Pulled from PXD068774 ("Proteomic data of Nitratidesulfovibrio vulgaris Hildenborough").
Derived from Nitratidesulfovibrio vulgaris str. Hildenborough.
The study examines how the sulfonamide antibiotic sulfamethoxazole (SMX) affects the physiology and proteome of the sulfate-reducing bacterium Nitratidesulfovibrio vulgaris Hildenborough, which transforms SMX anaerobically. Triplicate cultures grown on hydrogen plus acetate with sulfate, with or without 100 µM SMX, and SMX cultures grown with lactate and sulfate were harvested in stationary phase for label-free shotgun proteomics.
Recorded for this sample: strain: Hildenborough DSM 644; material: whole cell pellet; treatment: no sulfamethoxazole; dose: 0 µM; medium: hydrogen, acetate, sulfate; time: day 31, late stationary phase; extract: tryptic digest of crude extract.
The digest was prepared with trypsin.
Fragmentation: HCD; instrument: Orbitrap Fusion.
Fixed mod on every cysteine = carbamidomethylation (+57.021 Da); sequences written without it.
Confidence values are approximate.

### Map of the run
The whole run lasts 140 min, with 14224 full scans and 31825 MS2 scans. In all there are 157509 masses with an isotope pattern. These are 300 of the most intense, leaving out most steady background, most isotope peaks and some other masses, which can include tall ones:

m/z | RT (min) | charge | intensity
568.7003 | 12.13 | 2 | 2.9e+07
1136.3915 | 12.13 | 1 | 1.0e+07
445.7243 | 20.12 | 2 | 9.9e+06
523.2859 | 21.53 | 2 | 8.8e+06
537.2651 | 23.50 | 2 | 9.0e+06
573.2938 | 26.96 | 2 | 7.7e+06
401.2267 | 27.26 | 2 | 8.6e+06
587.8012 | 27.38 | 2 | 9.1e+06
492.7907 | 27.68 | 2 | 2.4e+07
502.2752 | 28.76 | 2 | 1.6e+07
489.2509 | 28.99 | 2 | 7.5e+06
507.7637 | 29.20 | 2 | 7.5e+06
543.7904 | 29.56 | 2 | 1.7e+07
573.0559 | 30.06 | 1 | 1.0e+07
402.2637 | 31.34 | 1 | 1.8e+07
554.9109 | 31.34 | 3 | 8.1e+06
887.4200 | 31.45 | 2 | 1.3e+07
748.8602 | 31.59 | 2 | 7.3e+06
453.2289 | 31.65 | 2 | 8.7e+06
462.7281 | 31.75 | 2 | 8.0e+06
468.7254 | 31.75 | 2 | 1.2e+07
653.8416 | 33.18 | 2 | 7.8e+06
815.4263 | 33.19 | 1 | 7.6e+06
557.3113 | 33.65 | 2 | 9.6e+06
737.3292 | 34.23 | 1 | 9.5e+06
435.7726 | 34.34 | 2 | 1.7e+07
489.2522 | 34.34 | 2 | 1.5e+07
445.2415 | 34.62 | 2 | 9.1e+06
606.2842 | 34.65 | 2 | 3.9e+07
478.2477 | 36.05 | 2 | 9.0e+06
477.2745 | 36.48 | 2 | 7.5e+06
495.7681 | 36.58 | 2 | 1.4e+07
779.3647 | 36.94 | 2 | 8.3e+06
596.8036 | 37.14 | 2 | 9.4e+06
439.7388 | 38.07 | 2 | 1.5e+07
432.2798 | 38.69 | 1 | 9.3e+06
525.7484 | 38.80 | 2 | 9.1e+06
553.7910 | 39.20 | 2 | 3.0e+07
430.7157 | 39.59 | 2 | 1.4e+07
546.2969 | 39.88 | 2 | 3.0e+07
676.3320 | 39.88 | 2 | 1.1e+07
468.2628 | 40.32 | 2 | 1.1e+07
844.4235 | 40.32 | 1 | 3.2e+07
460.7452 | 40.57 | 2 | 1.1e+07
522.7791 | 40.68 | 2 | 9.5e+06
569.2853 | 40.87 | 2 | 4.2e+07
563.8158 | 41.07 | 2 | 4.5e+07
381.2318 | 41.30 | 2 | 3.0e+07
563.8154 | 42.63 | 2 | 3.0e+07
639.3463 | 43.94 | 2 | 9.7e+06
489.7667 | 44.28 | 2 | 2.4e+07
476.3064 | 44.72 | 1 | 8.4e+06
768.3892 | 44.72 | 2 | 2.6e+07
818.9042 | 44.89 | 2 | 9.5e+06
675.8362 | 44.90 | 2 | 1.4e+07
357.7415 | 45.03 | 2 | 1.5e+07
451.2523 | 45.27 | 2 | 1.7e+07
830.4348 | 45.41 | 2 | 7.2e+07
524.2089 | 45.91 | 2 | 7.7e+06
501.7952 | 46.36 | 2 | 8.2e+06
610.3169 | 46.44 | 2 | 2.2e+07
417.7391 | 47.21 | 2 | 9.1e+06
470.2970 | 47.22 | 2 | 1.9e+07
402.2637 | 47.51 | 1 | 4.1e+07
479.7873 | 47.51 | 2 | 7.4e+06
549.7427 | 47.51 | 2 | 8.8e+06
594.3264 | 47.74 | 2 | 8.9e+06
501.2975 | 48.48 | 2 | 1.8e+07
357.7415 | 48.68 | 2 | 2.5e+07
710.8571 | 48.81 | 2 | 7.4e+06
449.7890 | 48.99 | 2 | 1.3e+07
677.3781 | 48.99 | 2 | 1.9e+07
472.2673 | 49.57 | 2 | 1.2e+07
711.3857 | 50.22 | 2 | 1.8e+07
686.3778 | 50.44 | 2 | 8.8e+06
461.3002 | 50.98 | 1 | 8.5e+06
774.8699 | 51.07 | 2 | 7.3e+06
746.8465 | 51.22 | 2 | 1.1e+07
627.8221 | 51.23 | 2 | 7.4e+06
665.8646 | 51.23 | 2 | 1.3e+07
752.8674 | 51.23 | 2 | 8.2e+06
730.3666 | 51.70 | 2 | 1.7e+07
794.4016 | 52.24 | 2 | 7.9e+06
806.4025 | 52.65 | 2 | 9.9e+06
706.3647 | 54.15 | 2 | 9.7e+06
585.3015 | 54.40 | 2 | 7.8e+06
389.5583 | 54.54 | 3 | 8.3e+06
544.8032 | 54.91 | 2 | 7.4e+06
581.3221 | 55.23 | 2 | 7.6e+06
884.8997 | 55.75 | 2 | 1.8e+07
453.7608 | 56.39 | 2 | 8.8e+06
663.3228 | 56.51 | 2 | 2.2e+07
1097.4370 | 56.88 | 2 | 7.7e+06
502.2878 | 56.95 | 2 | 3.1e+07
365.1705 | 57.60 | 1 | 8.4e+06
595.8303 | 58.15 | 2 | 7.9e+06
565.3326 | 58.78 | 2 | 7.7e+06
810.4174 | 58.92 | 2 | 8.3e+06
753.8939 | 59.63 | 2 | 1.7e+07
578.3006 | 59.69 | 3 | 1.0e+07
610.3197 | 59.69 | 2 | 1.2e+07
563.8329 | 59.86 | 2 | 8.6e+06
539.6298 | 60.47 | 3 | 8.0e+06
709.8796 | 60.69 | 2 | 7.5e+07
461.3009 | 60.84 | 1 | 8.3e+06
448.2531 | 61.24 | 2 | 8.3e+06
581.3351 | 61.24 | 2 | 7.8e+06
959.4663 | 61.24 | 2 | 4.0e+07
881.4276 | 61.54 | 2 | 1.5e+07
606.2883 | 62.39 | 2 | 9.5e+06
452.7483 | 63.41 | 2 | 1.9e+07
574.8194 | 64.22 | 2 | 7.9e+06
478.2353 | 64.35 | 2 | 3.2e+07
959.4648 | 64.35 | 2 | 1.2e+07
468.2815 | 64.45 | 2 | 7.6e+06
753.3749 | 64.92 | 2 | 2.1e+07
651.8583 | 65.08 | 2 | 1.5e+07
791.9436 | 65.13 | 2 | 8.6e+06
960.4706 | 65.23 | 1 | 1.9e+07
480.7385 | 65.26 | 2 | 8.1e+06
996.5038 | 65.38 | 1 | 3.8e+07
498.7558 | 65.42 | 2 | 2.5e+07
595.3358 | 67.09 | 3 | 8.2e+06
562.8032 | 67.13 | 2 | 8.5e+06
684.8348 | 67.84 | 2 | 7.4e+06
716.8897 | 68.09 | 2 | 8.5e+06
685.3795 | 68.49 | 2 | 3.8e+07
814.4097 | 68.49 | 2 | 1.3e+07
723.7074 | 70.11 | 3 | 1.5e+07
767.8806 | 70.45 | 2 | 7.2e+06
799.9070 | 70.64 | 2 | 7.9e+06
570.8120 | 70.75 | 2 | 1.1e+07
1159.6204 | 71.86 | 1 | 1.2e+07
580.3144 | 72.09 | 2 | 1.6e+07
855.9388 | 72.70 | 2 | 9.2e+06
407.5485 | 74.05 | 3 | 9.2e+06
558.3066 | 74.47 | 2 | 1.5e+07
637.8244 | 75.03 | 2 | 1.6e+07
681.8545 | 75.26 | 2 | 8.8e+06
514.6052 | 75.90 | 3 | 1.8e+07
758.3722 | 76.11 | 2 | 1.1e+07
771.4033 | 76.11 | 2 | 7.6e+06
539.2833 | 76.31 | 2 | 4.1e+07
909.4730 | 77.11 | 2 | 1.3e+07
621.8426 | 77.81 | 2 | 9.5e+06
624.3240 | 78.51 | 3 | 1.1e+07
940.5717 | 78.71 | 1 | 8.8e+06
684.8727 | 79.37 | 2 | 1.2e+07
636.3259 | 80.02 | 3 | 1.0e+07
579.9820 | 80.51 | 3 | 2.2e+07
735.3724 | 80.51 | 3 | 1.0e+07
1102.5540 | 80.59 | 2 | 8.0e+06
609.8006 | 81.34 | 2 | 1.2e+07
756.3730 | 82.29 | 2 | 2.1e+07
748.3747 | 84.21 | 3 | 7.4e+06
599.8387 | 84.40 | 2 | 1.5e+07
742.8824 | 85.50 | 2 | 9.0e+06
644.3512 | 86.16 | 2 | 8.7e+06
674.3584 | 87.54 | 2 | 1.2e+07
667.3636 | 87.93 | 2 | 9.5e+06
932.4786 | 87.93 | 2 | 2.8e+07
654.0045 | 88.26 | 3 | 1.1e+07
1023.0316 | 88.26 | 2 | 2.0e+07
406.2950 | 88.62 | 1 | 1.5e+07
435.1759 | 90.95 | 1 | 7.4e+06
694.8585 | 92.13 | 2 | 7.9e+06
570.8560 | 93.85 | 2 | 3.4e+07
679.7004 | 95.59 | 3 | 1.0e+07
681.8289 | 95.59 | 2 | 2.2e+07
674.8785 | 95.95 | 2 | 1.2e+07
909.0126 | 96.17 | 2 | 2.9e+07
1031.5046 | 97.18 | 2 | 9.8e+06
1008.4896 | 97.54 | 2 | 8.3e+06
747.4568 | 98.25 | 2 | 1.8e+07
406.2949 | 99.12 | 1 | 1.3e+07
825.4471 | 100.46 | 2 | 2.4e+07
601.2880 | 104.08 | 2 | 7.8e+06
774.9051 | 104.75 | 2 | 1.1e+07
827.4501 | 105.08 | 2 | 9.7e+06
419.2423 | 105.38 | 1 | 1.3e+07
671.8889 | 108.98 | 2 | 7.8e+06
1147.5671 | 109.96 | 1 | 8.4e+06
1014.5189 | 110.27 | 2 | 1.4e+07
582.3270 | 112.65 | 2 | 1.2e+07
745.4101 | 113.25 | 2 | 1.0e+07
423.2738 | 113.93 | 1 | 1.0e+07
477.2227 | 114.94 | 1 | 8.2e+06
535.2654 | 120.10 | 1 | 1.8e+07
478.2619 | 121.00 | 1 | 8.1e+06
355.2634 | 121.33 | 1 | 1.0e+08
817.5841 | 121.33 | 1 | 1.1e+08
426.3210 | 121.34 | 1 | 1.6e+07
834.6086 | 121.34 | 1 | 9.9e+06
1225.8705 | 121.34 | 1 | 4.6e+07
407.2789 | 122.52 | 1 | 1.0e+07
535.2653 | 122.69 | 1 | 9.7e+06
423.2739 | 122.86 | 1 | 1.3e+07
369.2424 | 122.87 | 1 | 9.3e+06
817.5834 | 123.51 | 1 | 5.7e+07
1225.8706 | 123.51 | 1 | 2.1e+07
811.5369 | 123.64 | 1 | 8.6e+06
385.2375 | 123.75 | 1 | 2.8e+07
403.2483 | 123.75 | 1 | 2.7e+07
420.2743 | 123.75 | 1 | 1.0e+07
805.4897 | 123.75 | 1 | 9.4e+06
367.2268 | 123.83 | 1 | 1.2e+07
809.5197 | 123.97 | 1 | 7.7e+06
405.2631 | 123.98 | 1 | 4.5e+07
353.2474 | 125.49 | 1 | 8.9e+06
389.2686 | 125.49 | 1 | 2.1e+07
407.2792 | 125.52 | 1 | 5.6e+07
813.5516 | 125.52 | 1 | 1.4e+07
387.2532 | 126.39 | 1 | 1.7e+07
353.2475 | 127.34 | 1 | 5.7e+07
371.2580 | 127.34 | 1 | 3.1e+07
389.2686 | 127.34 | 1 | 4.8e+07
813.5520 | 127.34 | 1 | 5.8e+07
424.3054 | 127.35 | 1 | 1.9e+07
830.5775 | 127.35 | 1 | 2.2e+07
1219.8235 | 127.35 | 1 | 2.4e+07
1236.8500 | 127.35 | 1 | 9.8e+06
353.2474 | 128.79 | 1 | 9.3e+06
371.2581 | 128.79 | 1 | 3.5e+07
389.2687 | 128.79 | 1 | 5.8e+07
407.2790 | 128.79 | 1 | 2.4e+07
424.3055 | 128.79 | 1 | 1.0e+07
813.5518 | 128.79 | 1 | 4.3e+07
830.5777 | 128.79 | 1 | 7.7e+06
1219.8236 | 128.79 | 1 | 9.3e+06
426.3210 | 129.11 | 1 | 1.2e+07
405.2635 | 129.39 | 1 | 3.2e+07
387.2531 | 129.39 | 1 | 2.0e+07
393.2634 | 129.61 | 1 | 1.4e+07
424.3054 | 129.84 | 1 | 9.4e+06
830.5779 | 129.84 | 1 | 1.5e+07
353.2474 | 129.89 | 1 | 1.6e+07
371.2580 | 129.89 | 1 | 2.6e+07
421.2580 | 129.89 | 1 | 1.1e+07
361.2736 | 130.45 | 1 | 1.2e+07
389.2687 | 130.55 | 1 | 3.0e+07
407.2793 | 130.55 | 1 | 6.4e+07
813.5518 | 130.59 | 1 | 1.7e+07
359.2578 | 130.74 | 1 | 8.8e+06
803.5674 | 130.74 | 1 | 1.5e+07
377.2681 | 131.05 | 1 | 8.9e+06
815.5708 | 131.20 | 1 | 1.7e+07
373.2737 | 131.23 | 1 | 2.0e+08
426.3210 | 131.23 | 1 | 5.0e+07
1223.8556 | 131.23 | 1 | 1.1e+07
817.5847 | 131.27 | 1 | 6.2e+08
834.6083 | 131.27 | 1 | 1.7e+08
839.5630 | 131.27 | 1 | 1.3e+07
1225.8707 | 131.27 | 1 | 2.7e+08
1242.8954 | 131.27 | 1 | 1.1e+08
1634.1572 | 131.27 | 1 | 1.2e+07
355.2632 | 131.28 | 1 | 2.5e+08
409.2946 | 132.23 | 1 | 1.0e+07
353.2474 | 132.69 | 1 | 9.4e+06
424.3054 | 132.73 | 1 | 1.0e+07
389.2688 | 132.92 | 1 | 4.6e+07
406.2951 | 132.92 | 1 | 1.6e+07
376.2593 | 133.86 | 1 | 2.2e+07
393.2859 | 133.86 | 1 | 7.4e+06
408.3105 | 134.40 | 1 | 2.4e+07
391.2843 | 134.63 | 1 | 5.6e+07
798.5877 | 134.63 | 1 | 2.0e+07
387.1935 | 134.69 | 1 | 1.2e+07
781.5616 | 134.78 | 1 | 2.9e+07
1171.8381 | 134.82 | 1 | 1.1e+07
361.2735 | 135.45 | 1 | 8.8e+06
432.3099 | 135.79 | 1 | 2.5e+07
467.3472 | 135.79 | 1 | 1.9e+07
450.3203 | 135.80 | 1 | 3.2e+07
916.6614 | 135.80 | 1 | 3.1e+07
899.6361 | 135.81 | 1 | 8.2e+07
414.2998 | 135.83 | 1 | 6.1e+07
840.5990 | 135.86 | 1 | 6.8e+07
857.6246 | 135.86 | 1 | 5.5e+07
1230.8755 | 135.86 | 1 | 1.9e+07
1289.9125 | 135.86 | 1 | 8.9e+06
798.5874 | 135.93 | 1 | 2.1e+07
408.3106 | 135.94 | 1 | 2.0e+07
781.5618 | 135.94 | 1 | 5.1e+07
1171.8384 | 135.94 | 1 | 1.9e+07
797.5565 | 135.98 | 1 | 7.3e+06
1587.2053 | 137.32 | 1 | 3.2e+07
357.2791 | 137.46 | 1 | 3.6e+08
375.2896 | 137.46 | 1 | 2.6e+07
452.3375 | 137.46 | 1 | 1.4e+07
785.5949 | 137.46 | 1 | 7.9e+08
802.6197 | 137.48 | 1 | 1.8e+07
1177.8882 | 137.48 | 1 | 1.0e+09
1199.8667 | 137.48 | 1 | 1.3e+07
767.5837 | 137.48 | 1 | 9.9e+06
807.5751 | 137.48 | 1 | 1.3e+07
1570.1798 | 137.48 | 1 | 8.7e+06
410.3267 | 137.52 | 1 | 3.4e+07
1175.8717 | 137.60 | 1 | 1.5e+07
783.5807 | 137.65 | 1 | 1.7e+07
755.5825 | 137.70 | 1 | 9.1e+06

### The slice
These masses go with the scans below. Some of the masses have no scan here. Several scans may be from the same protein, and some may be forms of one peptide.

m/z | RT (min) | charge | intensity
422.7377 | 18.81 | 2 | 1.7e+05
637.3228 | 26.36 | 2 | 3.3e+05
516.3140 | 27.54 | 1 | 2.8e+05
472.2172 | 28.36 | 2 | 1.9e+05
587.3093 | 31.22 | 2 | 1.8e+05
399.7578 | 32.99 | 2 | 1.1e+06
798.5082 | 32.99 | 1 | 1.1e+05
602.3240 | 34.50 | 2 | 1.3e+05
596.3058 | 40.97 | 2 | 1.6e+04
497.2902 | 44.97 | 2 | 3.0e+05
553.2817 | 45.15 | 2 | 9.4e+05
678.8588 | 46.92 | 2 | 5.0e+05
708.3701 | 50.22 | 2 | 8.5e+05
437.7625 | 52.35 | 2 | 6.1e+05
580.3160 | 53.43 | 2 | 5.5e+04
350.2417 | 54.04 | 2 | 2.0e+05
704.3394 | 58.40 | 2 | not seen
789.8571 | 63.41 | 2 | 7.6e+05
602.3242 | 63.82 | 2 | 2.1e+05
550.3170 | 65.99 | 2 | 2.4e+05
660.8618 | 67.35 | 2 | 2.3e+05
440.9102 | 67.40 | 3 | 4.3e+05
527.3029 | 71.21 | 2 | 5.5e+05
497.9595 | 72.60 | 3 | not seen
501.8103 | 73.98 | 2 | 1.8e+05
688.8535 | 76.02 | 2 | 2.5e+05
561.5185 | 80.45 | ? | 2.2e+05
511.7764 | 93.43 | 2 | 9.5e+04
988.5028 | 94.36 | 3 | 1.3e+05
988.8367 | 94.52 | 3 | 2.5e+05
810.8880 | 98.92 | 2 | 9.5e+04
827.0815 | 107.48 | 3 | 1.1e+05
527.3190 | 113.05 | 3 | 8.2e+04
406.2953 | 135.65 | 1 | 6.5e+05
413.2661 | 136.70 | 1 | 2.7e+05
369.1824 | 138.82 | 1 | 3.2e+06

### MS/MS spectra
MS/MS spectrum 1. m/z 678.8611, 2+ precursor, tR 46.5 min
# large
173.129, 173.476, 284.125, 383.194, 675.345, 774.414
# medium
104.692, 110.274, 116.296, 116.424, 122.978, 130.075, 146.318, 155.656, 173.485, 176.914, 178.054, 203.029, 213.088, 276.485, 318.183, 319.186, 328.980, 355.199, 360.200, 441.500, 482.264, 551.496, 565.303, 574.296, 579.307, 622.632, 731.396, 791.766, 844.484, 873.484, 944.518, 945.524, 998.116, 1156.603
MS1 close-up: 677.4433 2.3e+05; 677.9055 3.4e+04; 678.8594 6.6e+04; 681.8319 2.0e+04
Assigned peaks: 360.200 [y4] | 574.296 [y6 +VD] | 675.345 [y7 +T] | 774.414 [y8 +V] | 873.484 [y9 +V] | 944.518 [y10 +A] | 1156.603 [y12 +PD] | 565.303 [b6-H2O] | 173.129 [a2] | 284.125 [internal-PDA] | 383.194 [internal-PDAV] | 482.264 [internal-PDAVV]
Putative IDs:
1. SIPDAVVTVDGAGR - very strong
Protein: Response regulator/sensory box/HDIG domain protein (DVU_2933, Q727C2)

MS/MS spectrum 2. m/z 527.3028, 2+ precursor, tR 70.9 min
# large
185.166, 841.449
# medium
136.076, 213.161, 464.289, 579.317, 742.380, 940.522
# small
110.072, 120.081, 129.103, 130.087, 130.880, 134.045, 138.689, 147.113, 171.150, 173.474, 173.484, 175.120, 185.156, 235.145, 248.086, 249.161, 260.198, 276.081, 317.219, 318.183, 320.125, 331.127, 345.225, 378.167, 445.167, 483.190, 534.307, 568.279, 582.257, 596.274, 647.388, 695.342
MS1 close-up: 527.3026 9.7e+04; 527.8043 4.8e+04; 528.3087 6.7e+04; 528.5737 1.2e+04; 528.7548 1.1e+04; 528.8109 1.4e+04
Assigned peaks: 147.113 [y1 +K] | 260.198 [y2 +I] | 317.219 [y3 +G] | 464.289 [y4 +F] | 579.317 [y5 +D] | 742.380 [y6 +Y] | 841.449 [y7 +V] | 940.522 [y8 +V] | 213.161 [b2 +LV] | 129.103 [y1-H2O] | 130.087 [y1-NH3] | 185.166 [a2] | 318.183 [internal-FGI] | 320.125 [internal-DFG] | 378.167 [internal-VYD] | 483.190 [internal-YDFG] | 120.081 [imm(F)] | 136.076 [imm(Y)]
Putative IDs:
1. LVVYDFGIK - very strong
Protein: Carbamoyl phosphate synthase small chain (carA, Q726J4)

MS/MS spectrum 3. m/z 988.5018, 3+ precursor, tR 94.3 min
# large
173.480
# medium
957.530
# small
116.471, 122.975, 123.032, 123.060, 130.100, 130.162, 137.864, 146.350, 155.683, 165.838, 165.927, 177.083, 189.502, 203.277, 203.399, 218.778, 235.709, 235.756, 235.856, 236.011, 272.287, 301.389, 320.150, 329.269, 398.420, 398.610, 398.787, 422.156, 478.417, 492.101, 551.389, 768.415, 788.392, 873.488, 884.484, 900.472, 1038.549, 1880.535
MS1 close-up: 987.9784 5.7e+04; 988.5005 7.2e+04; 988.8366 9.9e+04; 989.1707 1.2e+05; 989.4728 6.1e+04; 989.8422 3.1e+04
Assigned peaks: 1038.549 [y9] | 768.415 [y14++] | 873.488 [y16++ +PL] | 957.530 [y18++ +PA] | 900.472 [y17-NH3++]
Putative IDs:
1. YTPGGATELCPAPLPAEVTAHVQDVTLR - weak
Protein: D-alanine--D-alanine ligase (ddl, Q72F80), if the peptide is right

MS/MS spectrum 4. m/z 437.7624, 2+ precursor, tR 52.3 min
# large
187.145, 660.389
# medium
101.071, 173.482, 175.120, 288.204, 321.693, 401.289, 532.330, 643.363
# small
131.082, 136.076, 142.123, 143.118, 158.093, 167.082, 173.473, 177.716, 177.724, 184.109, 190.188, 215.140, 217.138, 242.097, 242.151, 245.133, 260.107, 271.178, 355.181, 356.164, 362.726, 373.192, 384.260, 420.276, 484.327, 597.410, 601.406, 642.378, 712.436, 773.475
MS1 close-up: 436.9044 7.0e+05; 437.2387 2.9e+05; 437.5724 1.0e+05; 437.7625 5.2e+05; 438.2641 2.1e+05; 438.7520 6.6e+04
Assigned peaks: 175.120 [y1 +R] | 288.204 [y2 +I] | 401.289 [y3 +I] | 532.330 [y4 +M] | 660.389 [y5 +Q] | 773.475 [y6 +L] | 215.140 [b2 +TL] | 158.093 [y1-NH3] | 271.178 [y2-NH3] | 384.260 [y3-NH3] | 643.363 [y5-NH3] | 187.145 [a2] | 217.138 [internal-MI-CO] | 242.151 [internal-LQ] | 245.133 [internal-MI] | 260.107 [internal-QM] | 373.192 [internal-LQM] | 101.071 [imm(Q)]
Putative IDs:
1. TLQMIIR - very strong
Protein: Small ribosomal subunit protein uS9 (rpsI, Q728T3)

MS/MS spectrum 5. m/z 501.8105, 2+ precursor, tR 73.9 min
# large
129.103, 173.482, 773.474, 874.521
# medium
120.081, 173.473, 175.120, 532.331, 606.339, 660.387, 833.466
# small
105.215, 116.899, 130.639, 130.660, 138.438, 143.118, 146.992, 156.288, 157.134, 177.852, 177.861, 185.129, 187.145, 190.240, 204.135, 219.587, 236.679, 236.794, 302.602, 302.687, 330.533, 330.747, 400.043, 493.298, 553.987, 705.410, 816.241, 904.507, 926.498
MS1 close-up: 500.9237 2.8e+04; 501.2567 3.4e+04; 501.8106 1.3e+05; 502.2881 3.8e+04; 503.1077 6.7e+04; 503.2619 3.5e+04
Compared with scan 4, this peptide measures about 128.10 Da heavier. Shared peaks include scan 4's y1, y4, y5 and y6.
Assigned peaks: 175.120 [y1 +R] | 532.331 [y4 +MII] | 660.387 [y5 +Q] | 773.474 [y6 +L] | 874.521 [y7 +T] | 493.298 [precursor-NH3++]
Putative IDs:
1. KTLQMIIR - very strong
Protein: Small ribosomal subunit protein uS9 (rpsI, Q728T3)
Probably mixed in: VAGAVGFNLR [z=2] - 606.339 [y5] | 705.410 [y6] | 833.466 [y8] | 904.507 [y9]

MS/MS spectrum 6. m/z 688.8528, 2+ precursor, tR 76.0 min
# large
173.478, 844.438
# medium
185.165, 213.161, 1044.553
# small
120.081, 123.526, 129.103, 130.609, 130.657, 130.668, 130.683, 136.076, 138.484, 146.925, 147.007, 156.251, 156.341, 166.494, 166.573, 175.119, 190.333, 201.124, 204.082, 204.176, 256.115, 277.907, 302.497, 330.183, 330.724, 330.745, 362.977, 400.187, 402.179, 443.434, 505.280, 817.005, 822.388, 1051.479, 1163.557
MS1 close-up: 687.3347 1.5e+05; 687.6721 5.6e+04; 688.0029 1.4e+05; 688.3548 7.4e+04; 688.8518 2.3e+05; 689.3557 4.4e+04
Assigned peaks: 175.119 [y1 +R] | 844.438 [y7] | 1044.553 [y9 +SI] | 402.179 [b4-H2O] | 120.081 [imm(F)]
Putative IDs:
1. FGQSIPLCDALR - weak
Protein: Response regulator/sensory box/HDIG domain protein (DVU_2933, Q727C2), if the peptide is right

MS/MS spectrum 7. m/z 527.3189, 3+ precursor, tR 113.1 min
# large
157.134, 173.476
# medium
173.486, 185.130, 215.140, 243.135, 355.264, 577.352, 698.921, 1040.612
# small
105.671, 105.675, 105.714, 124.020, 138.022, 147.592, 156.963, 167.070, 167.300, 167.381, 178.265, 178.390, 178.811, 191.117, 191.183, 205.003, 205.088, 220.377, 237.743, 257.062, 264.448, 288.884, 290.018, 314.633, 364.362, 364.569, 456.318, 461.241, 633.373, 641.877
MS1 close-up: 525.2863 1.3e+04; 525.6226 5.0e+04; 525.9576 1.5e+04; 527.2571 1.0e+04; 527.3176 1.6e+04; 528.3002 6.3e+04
Assigned peaks: 456.318 [y4] | 1040.612 [y9] | 577.352 [y10++ +L] | 641.877 [y11++ +E] | 185.130 [b2 +AL] | 157.134 [a2]
Putative IDs:
1. ALLELDAELRPVLK - strong
Protein: Small ribosomal subunit protein uS9 (rpsI, Q728T3)

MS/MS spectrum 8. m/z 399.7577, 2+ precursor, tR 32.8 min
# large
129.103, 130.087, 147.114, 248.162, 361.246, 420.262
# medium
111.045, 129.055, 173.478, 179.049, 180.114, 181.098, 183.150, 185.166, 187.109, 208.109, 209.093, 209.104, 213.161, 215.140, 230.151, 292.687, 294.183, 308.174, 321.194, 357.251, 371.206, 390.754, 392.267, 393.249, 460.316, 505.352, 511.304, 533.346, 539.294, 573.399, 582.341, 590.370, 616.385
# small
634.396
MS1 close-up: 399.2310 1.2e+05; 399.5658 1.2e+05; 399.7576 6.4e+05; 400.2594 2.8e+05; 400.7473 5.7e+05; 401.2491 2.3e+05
Assigned peaks: 147.114 [y1 +K] | 248.162 [y2 +T] | 361.246 [y3 +L] | 460.316 [y4 +V] | 573.399 [y5 +L] | 129.103 [y1-H2O] | 130.087 [y1-NH3] | 230.151 [y2-H2O] | 208.109 [b2-H2O] | 209.093 [b2-NH3] | 321.194 [b3-H2O] | 420.262 [b4-H2O] | 533.346 [b5-H2O] | 634.396 [b6-H2O] | 390.754 [precursor-H2O++] | 185.166 [internal-LV-CO] | 213.161 [internal-LV] | 215.140 [internal-LT]
Putative IDs:
1. QPLVLTK - very strong
Protein: Small ribosomal subunit protein uS9 (rpsI, Q728T3)

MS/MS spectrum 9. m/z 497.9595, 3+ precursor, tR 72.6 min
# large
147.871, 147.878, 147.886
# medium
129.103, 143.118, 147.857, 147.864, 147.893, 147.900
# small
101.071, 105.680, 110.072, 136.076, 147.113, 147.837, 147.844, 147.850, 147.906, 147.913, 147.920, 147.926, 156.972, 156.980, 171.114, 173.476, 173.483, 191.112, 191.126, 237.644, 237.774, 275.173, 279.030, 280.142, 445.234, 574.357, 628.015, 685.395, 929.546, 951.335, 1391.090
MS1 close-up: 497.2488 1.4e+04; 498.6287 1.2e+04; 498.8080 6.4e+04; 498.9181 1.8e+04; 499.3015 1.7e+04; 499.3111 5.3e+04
Assigned peaks: 147.113 [y1 +K] | 275.173 [y2 +Q] | 574.357 [y5 +SVI] | 929.546 [y9] | 171.114 [b2 +AV] | 129.103 [y1-H2O] | 685.395 [y6-NH3] | 143.118 [a2] | 101.071 [imm(Q)] | 110.072 [imm(H)]
Putative IDs:
1. AVAAHIAGVQSVIQK - strong
Protein: Mercuric reductase, putative (DVU_1037, Q72D92)

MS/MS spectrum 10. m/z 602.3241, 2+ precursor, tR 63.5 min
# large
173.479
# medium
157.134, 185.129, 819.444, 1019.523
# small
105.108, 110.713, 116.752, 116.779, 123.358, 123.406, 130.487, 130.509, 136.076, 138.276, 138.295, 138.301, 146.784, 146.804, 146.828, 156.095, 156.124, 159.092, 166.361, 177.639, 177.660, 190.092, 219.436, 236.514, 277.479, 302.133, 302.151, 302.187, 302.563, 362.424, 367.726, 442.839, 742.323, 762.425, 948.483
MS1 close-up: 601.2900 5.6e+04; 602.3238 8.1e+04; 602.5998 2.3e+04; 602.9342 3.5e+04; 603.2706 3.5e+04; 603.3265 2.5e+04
Assigned peaks: 762.425 [y7] | 819.444 [y8 +G] | 948.483 [y9 +E] | 1019.523 [y10 +A] | 185.129 [b2 +AL] | 157.134 [a2]
Putative IDs:
1. ALAEGTACGLLK - strong
Protein: Mercuric reductase, putative (DVU_1037, Q72D92)

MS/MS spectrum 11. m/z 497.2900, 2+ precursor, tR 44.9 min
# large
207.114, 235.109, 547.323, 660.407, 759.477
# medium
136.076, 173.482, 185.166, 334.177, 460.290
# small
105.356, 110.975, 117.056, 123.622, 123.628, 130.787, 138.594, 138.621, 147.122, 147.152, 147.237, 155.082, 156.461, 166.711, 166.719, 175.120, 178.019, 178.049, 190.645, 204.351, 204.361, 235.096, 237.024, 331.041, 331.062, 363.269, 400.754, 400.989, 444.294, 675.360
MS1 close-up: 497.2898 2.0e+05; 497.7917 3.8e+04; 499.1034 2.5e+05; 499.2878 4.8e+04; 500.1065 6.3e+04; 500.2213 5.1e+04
Assigned peaks: 175.120 [y1 +R] | 460.290 [y4 +ATI] | 547.323 [y5 +S] | 660.407 [y6 +I] | 759.477 [y7 +V] | 235.109 [b2 +AY] | 334.177 [b3 +V] | 207.114 [a2] | 136.076 [imm(Y)]
Putative IDs:
1. AYVISATIR - very strong
Protein: Uncharacterized protein (DVU_1604, Q72BN1)

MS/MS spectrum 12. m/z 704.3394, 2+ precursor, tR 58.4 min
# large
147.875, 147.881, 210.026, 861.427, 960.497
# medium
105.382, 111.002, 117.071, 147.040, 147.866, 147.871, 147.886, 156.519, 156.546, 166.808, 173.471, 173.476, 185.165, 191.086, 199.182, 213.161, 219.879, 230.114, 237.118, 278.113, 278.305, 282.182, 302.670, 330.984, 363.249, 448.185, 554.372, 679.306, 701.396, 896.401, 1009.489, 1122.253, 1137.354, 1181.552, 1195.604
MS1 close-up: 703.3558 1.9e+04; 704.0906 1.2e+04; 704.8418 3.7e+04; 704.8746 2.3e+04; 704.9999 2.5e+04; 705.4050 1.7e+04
Assigned peaks: 701.396 [y6] | 861.427 [y7 +C] | 960.497 [y8 +V] | 448.185 [b4] | 191.086 [a2]
Putative IDs:
1. SMTQVCNDLLAR - strong
Protein: Beta-ketoacyl-[acyl-carrier-protein] synthase III (fabH, Q72CS6)

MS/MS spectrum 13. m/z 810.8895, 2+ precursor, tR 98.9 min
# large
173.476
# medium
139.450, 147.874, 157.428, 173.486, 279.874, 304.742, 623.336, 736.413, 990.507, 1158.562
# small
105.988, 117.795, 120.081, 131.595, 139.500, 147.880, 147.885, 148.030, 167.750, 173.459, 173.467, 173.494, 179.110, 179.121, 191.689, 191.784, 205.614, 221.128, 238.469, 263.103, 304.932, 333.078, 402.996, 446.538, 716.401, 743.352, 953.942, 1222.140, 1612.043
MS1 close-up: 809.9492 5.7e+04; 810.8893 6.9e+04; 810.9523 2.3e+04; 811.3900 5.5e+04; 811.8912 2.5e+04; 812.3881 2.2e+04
Assigned peaks: 623.336 [y5] | 736.413 [y6 +L] | 1158.562 [y10] | 263.103 [b2 +FD] | 120.081 [imm(F)]
Putative IDs:
1. FDTVSGYDLPFGFR - strong
Protein: Uncharacterized protein (DVU_1604, Q72BN1)

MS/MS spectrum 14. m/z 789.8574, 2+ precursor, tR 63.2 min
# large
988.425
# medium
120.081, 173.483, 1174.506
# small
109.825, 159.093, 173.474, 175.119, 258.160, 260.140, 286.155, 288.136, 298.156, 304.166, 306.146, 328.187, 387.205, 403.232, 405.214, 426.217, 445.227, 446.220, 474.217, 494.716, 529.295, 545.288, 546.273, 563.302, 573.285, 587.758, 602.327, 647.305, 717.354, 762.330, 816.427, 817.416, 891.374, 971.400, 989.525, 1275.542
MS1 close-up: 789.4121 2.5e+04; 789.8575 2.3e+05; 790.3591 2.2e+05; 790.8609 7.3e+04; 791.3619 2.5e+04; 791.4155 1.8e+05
Assigned peaks: 175.119 [y1 +R] | 403.232 [y3 +VE] | 647.305 [y5 +ED] | 762.330 [y6 +D] | 891.374 [y7 +E] | 988.425 [y8 +P] | 494.716 [y8++] | 1174.506 [y9 +W] | 587.758 [y9++] | 304.166 [b3 +VGF] | 405.214 [b4 +T] | 1275.542 [b11] | 971.400 [y8-NH3] | 286.155 [b3-H2O] | 387.205 [b4-H2O] | 573.285 [b5-H2O] | 260.140 [internal-TW-CO] | 288.136 [internal-TW] | 306.146 [internal-GFT] | 120.081 [imm(F)] | 159.093 [imm(W)]
Putative IDs:
1. VGFTWPEDEDVER - very strong
Protein: MazG family protein (DVU_1186, Q72CU7)

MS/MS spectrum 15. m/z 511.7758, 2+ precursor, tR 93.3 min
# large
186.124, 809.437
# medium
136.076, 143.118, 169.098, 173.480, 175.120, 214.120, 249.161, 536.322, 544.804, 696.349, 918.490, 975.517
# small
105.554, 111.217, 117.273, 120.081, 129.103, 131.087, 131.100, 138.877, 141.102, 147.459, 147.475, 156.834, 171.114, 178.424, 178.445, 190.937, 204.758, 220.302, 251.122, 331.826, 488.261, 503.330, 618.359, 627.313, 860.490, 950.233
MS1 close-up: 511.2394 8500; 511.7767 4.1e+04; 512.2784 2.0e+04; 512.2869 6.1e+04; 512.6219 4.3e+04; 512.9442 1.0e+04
Assigned peaks: 175.120 [y1 +R] | 536.322 [y4 +TLF] | 696.349 [y5 +C] | 809.437 [y6 +L] | 214.120 [b2 +NV] | 186.124 [a2] | 120.081 [imm(F)]
Putative IDs:
1. NVLCTLFR - moderate
Protein: Mercuric reductase, putative (DVU_1037, Q72D92), if the peptide is right
Probably mixed in: GIIYIDEIDKISR [z=3] - 171.114 [b2] | 503.330 [y4] | 618.359 [y5] | 860.490 [y7] | 975.517 [y8]

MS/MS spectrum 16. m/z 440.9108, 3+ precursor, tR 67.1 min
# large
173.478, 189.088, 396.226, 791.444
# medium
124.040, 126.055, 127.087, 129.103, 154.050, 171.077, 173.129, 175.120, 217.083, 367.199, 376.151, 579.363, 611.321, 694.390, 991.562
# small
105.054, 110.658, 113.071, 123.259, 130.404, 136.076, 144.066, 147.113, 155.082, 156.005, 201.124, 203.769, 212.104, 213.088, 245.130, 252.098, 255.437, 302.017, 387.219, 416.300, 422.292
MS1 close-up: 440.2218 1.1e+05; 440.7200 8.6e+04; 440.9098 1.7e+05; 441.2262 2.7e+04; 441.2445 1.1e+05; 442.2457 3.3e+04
Assigned peaks: 175.120 [y1 +R] | 416.300 [y3 +LK] | 579.363 [y4 +Y] | 694.390 [y5 +D] | 791.444 [y6 +P] | 396.226 [y6++] | 991.562 [y8 +SL] | 217.083 [b2 +SE] | 387.219 [y6-H2O++] | 189.088 [a2] | 173.129 [internal-IS-CO] | 201.124 [internal-IS] | 213.088 [internal-PD] | 376.151 [internal-PDY] | 136.076 [imm(Y)]
Putative IDs:
1. SEISLPDYLKR - very strong
Protein: Carbamoyl phosphate synthase small chain (carA, Q726J4)

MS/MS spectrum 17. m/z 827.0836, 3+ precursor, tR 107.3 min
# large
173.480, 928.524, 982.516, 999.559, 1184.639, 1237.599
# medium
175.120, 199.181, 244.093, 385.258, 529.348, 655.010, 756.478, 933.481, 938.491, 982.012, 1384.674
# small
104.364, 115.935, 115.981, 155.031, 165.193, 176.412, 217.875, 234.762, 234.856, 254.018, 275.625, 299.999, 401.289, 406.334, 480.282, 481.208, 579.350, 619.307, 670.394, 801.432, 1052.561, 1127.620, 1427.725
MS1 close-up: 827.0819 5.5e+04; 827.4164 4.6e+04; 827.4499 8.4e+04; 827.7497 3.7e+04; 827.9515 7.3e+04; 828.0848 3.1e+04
Assigned peaks: 175.120 [y1 +R] | 385.258 [y3 +IP] | 670.394 [y6 +LGD] | 801.432 [y7 +M] | 938.491 [y8 +H] | 1237.599 [y11 +PSD] | 619.307 [y11++] | 1384.674 [y12 +F] | 933.481 [y17++] | 982.012 [y18++ +P] | 244.093 [internal-GGE] | 480.282 [internal-PPTIA] | 579.350 [internal-PPTIAV] | 982.516 [y18++ isotope]
Putative IDs:
1. ATGGETPPTIAVFPSDHMLGDIPR - strong
Protein: mannose-1-phosphate guanylyltransferase (DVU_0697, Q72E81)
Probably mixed in: LLDQGQAGDNIGALLR [z=2] - 401.289 [y3] | 529.348 [y5] | 756.478 [y7] | 928.524 [y9] | 999.559 [y10] | 1127.620 [y11] | 1184.639 [y12] | 1427.725 [y14]

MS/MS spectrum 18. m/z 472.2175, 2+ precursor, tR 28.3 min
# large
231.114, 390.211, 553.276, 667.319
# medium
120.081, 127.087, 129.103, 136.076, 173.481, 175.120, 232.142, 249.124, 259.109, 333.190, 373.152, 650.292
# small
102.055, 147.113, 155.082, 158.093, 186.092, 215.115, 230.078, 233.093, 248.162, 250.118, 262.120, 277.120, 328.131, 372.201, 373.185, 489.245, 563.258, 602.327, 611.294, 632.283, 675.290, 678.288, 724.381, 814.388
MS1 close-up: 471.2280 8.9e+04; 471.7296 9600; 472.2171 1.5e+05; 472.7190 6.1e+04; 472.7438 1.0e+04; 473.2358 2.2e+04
Assigned peaks: 175.120 [y1 +R] | 232.142 [y2 +G] | 333.190 [y3 +T] | 390.211 [y4 +G] | 553.276 [y5 +Y] | 667.319 [y6 +N] | 814.388 [y7 +F] | 277.120 [b2 +EF] | 158.093 [y1-NH3] | 215.115 [y2-NH3] | 372.201 [y4-H2O] | 373.185 [y4-NH3] | 650.292 [y6-NH3] | 259.109 [b2-H2O] | 373.152 [b3-H2O] | 102.055 [a1] | 249.124 [a2] | 262.120 [internal-FN] | 120.081 [imm(F)] | 136.076 [imm(Y)]
Putative IDs:
1. EFNYGTGR - very strong
Protein: Small ribosomal subunit protein uS9 (rpsI, Q728T3)

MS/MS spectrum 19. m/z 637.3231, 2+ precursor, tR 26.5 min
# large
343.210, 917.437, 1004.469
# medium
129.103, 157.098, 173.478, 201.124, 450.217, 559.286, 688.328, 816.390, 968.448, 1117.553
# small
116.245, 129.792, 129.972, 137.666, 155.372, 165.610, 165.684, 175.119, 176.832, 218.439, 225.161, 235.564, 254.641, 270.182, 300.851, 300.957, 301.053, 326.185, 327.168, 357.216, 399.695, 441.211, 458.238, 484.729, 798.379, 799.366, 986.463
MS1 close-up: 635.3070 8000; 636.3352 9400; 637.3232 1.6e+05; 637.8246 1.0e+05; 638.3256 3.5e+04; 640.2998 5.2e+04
Assigned peaks: 175.119 [y1 +R] | 343.210 [y3 +PA] | 458.238 [y4 +D] | 559.286 [y5 +T] | 688.328 [y6 +E] | 816.390 [y7 +Q] | 917.437 [y8 +T] | 1004.469 [y9 +S] | 1117.553 [y10 +I] | 157.098 [b2 +GV] | 270.182 [b3 +I] | 357.216 [b4 +S] | 326.185 [y3-NH3] | 441.211 [y4-NH3] | 798.379 [y7-H2O] | 799.366 [y7-NH3] | 399.695 [y7-H2O++] | 450.217 [y8-H2O++] | 986.463 [y9-H2O] | 129.103 [a2] | 201.124 [internal-IS]
Putative IDs:
1. GVISTQETDPAR - very strong
Protein: Carbamoyl phosphate synthase small chain (carA, Q726J4)

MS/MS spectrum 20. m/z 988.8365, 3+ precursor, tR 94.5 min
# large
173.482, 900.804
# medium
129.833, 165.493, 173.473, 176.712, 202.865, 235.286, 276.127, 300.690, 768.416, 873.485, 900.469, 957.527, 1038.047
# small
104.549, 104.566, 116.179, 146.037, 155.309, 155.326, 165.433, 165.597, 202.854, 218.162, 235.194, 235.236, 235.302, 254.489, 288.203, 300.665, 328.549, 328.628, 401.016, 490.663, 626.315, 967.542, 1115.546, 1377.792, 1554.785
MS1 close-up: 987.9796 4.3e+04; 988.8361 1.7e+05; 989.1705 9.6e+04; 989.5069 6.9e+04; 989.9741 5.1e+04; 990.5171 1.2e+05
Assigned peaks: 288.203 [y2 +LR] | 967.542 [y8] | 768.416 [y14++] | 873.485 [y16++ +PL] | 957.527 [y18++ +PA] | 900.469 [y26+++] | 900.804 [y26+++ isotope]
Putative IDs:
1. YTPGGATELCPAPLPAEVTAHVQDVTLR with an M+1 precursor - weak
Protein: D-alanine--D-alanine ligase (ddl, Q72F80), if the peptide is right

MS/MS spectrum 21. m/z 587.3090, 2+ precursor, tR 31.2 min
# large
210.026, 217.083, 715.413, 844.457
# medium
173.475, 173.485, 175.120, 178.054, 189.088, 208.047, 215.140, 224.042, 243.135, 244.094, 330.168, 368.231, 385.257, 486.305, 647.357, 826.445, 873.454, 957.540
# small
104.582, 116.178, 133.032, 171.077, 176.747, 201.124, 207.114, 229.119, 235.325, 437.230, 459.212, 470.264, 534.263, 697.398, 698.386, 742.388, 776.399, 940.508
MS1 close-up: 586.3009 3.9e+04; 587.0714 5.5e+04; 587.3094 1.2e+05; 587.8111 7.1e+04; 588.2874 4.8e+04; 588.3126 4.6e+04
Assigned peaks: 175.120 [y1 +R] | 385.257 [y3 +PL] | 486.305 [y4 +T] | 715.413 [y6 +QT] | 844.457 [y7 +E] | 957.540 [y8 +L] | 217.083 [b2 +SE] | 330.168 [b3 +L] | 459.212 [b4 +E] | 368.231 [y3-NH3] | 697.398 [y6-H2O] | 698.386 [y6-NH3] | 826.445 [y7-H2O] | 940.508 [y8-NH3] | 470.264 [y8-H2O++] | 189.088 [a2] | 215.140 [internal-EL-CO] | 243.135 [internal-EL]
Putative IDs:
1. SELEQTTPLR - very strong
Protein: Site-specific recombinase, phage integrase family (DVU_2828, Q727M7)

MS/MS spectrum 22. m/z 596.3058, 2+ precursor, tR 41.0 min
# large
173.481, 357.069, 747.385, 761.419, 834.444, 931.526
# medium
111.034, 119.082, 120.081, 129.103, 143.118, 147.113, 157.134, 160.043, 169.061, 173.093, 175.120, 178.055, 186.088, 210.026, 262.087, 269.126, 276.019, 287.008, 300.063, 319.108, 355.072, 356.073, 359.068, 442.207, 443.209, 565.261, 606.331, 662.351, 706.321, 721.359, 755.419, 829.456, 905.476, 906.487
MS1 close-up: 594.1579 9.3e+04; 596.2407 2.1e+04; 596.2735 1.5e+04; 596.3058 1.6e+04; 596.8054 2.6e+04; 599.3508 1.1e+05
Assigned peaks: 147.113 [y1 +K] | 606.331 [y5] | 721.359 [y6 +D] | 834.444 [y7 +L] | 905.476 [y8 +A] | 186.088 [b2 +AN] | 129.103 [y1-H2O] | 169.061 [b2-NH3] | 269.126 [b3-H2O]
Putative IDs:
1. ANTALDMTNLK - very strong
Protein: MazG family protein (DVU_1186, Q72CU7)

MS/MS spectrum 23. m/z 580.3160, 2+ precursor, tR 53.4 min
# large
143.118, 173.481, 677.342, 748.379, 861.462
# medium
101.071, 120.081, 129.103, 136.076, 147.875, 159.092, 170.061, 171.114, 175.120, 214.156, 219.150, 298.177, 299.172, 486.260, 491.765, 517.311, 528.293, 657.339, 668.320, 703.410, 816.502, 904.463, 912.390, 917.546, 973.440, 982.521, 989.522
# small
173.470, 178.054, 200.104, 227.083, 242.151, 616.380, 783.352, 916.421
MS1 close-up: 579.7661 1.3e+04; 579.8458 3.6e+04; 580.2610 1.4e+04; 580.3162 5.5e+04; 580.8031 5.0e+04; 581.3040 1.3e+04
Assigned peaks: 175.120 [y1 +R] | 517.311 [y5] | 677.342 [y6 +C] | 748.379 [y7 +A] | 861.462 [y8 +L] | 989.522 [y9 +Q] | 171.114 [b2 +VA] | 299.172 [b3 +Q] | 486.260 [y9-H2O++] | 143.118 [a2] | 200.104 [internal-AQ] | 214.156 [internal-QL-CO] | 242.151 [internal-QL] | 101.071 [imm(Q)]
Putative IDs:
1. VAQLACALASR - very strong
Protein: Response regulator/sensory box/HDIG domain protein (DVU_2933, Q727C2)

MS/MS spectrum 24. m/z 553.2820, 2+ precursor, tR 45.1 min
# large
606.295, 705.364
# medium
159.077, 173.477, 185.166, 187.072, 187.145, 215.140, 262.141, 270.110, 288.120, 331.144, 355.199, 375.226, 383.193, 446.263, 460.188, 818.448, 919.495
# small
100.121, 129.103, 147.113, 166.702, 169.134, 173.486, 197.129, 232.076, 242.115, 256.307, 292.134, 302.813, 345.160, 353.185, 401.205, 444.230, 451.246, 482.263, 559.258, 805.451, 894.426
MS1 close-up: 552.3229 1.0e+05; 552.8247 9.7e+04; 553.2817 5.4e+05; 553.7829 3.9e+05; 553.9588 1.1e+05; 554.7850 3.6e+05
Assigned peaks: 147.113 [y1 +K] | 262.141 [y2 +D] | 375.226 [y3 +L] | 446.263 [y4 +A] | 606.295 [y5 +C] | 705.364 [y6 +V] | 353.185 [y6++] | 818.448 [y7 +L] | 919.495 [y8 +T] | 187.072 [b2 +DA] | 288.120 [b3 +T] | 401.205 [b4 +L] | 129.103 [y1-H2O] | 451.246 [y8-H2O++] | 270.110 [b3-H2O] | 383.193 [b4-H2O] | 482.263 [b5-H2O] | 159.077 [a2] | 187.145 [internal-TL-CO] | 197.129 [internal-TL-H2O] | 215.140 [internal-TL] | 232.076 [internal-CA] | 331.144 [internal-VCA] | 345.160 [internal-CAL] | 444.230 [internal-LVCA] | 460.188 [internal-CALD]
Putative IDs:
1. DATLVCALDK - very strong
Protein: mannose-1-phosphate guanylyltransferase (DVU_0697, Q72E81)

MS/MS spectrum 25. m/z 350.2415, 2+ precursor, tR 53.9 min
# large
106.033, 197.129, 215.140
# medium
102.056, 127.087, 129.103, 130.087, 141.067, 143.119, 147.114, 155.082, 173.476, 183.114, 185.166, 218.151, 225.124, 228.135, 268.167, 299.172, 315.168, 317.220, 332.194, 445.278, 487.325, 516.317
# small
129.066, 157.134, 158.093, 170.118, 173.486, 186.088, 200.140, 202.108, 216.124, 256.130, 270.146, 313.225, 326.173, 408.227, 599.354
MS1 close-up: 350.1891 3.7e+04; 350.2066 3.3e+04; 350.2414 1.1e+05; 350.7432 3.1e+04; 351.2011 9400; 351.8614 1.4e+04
Assigned peaks: 147.114 [y1 +K] | 317.220 [y3 +GL] | 487.325 [y5 +GI] | 129.103 [y1-H2O] | 130.087 [y1-NH3] | 185.166 [a2]
Putative IDs:
1. LVGIGLK - strong
Protein: mannose-1-phosphate guanylyltransferase (DVU_0697, Q72E81)

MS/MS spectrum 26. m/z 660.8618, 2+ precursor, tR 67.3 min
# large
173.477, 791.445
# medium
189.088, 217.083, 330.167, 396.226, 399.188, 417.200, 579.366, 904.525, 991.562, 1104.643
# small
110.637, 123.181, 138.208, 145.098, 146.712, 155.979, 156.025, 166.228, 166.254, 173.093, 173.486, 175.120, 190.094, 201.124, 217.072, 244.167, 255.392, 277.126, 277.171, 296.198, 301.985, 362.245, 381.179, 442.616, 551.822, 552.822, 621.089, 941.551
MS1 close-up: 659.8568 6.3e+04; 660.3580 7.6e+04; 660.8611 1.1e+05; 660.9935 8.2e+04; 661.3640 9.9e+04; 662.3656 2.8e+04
The same neutral mass as scan 16, at another charge and at about the same time. The peaks in common include that scan's b2, y1, y4, y6, y6++ and y8.
Assigned peaks: 175.120 [y1 +R] | 579.366 [y4 +YLK] | 791.445 [y6 +PD] | 396.226 [y6++] | 904.525 [y7 +L] | 991.562 [y8 +S] | 1104.643 [y9 +I] | 552.822 [y9++] | 217.083 [b2 +SE] | 330.167 [b3 +I] | 417.200 [b4 +S] | 399.188 [b4-H2O] | 189.088 [a2] | 201.124 [internal-IS]
Putative IDs:
1. SEISLPDYLKR - very strong
Protein: Carbamoyl phosphate synthase small chain (carA, Q726J4)

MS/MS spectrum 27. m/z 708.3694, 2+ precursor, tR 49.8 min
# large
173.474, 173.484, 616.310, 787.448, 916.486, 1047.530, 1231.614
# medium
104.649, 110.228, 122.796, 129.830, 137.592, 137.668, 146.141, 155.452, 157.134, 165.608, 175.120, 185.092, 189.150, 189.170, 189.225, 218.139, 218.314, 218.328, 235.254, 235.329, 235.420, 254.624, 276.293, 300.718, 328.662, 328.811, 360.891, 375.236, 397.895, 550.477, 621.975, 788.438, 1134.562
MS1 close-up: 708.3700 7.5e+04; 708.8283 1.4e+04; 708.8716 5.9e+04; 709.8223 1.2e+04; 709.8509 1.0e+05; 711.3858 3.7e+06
Assigned peaks: 175.120 [y1 +R] | 375.236 [y3 +VT] | 787.448 [y7] | 916.486 [y8 +E] | 1047.530 [y9 +M] | 1134.562 [y10 +S] | 1231.614 [y11 +P] | 616.310 [y11++] | 157.134 [a2] | 185.092 [internal-PS]
Putative IDs:
1. ALPSMEGQNLVTR - very strong
Protein: Carbamoyl phosphate synthase small chain (carA, Q726J4)

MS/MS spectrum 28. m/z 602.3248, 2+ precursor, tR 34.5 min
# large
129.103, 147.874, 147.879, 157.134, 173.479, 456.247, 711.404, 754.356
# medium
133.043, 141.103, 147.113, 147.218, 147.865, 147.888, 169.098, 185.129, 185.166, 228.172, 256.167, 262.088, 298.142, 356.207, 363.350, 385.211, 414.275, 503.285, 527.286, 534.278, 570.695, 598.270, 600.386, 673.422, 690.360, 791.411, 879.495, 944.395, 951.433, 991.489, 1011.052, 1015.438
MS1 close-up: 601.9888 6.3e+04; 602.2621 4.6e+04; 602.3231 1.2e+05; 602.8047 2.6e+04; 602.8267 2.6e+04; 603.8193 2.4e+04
Assigned peaks: 147.113 [y1 +K] | 185.129 [b2 +AL] | 256.167 [b3 +A] | 385.211 [b4 +E] | 129.103 [y1-H2O] | 157.134 [a2] | 228.172 [a3] | 133.043 [imm(C(cam))]
Putative IDs:
1. ALAEGTACGLLK - strong
Protein: Mercuric reductase, putative (DVU_1037, Q72D92)

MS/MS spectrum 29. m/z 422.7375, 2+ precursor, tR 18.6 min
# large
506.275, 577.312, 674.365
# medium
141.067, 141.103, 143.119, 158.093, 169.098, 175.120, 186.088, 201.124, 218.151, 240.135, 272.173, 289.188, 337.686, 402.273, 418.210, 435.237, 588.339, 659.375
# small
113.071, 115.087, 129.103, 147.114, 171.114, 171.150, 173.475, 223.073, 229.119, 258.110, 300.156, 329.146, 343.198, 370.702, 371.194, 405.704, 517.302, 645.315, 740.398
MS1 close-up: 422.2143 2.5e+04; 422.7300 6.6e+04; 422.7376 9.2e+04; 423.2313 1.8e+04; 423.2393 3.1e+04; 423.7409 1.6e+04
Assigned peaks: 175.120 [y1 +R] | 435.237 [y3 +PY] | 506.275 [y4 +A] | 577.312 [y5 +A] | 674.365 [y6 +P] | 337.686 [y6++] | 171.114 [b2 +VA] | 158.093 [y1-NH3] | 418.210 [y3-NH3] | 143.119 [a2] | 141.103 [internal-AP-CO] | 169.098 [internal-AP] | 240.135 [internal-APA]
Putative IDs:
1. VAPAAPYR - very strong
Protein: Carbamoyl phosphate synthase small chain (carA, Q726J4)
Probably mixed in: NAAADIAAK [z=2] - 147.114 [y1] | 186.088 [b2] | 218.151 [y2] | 289.188 [y3] | 402.273 [y4] | 517.302 [y5] | 588.339 [y6] | 659.375 [y7]

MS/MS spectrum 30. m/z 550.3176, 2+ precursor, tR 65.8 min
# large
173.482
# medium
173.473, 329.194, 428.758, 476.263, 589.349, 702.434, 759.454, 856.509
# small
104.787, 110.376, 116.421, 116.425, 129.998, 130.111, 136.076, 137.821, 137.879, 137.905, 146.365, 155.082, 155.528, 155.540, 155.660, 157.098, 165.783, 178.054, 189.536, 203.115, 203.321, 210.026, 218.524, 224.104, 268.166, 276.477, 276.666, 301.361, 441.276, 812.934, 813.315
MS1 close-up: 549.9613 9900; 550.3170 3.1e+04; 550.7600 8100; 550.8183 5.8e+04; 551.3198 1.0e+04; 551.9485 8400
Assigned peaks: 329.194 [y3 +PGR] | 476.263 [y4 +F] | 589.349 [y5 +L] | 702.434 [y6 +L] | 759.454 [y7 +G] | 856.509 [y8 +P] | 428.758 [y8++] | 157.098 [b2 +VG] | 268.166 [internal-PGL]
Putative IDs:
1. VGSPGLLFPGR - very strong
Protein: Site-specific recombinase, phage integrase family (DVU_2828, Q727M7)

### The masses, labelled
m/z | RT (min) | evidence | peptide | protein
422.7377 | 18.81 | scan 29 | VAPAAPYR | carA
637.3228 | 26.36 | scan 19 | GVISTQETDPAR | carA
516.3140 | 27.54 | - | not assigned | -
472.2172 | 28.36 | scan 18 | EFNYGTGR | rpsI
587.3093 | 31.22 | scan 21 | SELEQTTPLR | Site-specific recombinase, phage integrase family (Q727M7)
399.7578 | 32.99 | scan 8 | QPLVLTK | rpsI
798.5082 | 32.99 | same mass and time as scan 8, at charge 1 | QPLVLTK | rpsI
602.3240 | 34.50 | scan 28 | ALAEGTACGLLK | Mercuric reductase, putative (Q72D92)
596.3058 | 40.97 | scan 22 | ANTALDMTNLK | MazG family protein (Q72CU7)
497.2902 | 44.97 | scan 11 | AYVISATIR | Uncharacterized protein (Q72BN1)
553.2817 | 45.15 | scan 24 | DATLVCALDK | mannose-1-phosphate guanylyltransferase (Q72E81)
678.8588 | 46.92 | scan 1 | SIPDAVVTVDGAGR | Response regulator/sensory box/HDIG domain protein (Q727C2)
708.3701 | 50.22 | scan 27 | ALPSMEGQNLVTR | carA
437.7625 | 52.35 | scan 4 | TLQMIIR | rpsI
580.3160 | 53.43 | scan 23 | VAQLACALASR | Response regulator/sensory box/HDIG domain protein (Q727C2)
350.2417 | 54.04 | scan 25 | LVGIGLK | mannose-1-phosphate guanylyltransferase (Q72E81)
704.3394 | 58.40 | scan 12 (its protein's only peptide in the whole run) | SMTQVCNDLLAR | fabH (rests on one peptide)
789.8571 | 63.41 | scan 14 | VGFTWPEDEDVER | MazG family protein (Q72CU7)
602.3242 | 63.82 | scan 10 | ALAEGTACGLLK | Mercuric reductase, putative (Q72D92)
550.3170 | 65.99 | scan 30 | VGSPGLLFPGR | Site-specific recombinase, phage integrase family (Q727M7)
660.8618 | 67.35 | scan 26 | SEISLPDYLKR | carA
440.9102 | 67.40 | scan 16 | SEISLPDYLKR | carA
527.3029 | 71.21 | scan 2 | LVVYDFGIK | carA
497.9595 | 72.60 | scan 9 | AVAAHIAGVQSVIQK | Mercuric reductase, putative (Q72D92)
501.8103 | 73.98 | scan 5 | KTLQMIIR | rpsI
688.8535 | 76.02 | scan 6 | FGQSIPLCDALR (uncertain) | Response regulator/sensory box/HDIG domain protein (Q727C2), if the peptide is right
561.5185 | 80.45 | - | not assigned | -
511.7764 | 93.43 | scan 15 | NVLCTLFR (uncertain) | Mercuric reductase, putative (Q72D92), if the peptide is right
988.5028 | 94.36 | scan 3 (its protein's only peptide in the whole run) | YTPGGATELCPAPLPAEVTAHVQDVTLR (uncertain) | ddl, if the peptide is right (rests on one peptide)
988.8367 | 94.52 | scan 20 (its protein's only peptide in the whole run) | YTPGGATELCPAPLPAEVTAHVQDVTLR with an M+1 precursor (uncertain) | ddl, if the peptide is right (rests on one peptide)
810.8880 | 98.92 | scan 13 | FDTVSGYDLPFGFR | Uncharacterized protein (Q72BN1)
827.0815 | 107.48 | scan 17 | ATGGETPPTIAVFPSDHMLGDIPR | mannose-1-phosphate guanylyltransferase (Q72E81)
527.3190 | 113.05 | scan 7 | ALLELDAELRPVLK | rpsI
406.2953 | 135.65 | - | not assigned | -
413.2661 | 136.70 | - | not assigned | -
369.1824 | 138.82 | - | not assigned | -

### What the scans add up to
- Scans 1 and 23: 2 peptides of Response regulator/sensory box/HDIG domain protein (DVU_2933, Q727C2). These scans cover residues 141-154 and 293-303 of its 458 residues. Scan 6 may belong here too.
- Scans 2, 16, 19, 26, 27 and 29: 5 peptides of Carbamoyl phosphate synthase small chain (carA, Q726J4). These scans cover residues 92-102, 128-139, 146-166 and 191-199 of its 375 residues.
- Scans 4, 5, 7, 8 and 18: 5 peptides of Small ribosomal subunit protein uS9 (rpsI, Q728T3). These scans cover residues 4-11, 42-56 and 86-99 of its 130 residues.
- Scans 9, 10 and 28: 2 peptides of Mercuric reductase, putative (DVU_1037, Q72D92). These scans cover residues 84-98 and 383-394 of its 480 residues. Scan 15 may belong here too.
- Scans 11 and 13: 2 peptides of Uncharacterized protein (DVU_1604, Q72BN1). These scans cover residues 48-56 and 163-176 of its 192 residues.
- Scans 14 and 22: 2 peptides of MazG family protein (DVU_1186, Q72CU7). These scans cover residues 160-172 and 215-225 of its 267 residues.
- Scans 17, 24 and 25: 3 peptides of mannose-1-phosphate guanylyltransferase (DVU_0697, Q72E81). These scans cover residues 109-132, 312-318 and 327-336 of its 472 residues.
- Scans 21 and 30: 2 peptides of Site-specific recombinase, phage integrase family (DVU_2828, Q727M7). These scans cover residues 122-131 and 292-302 of its 394 residues.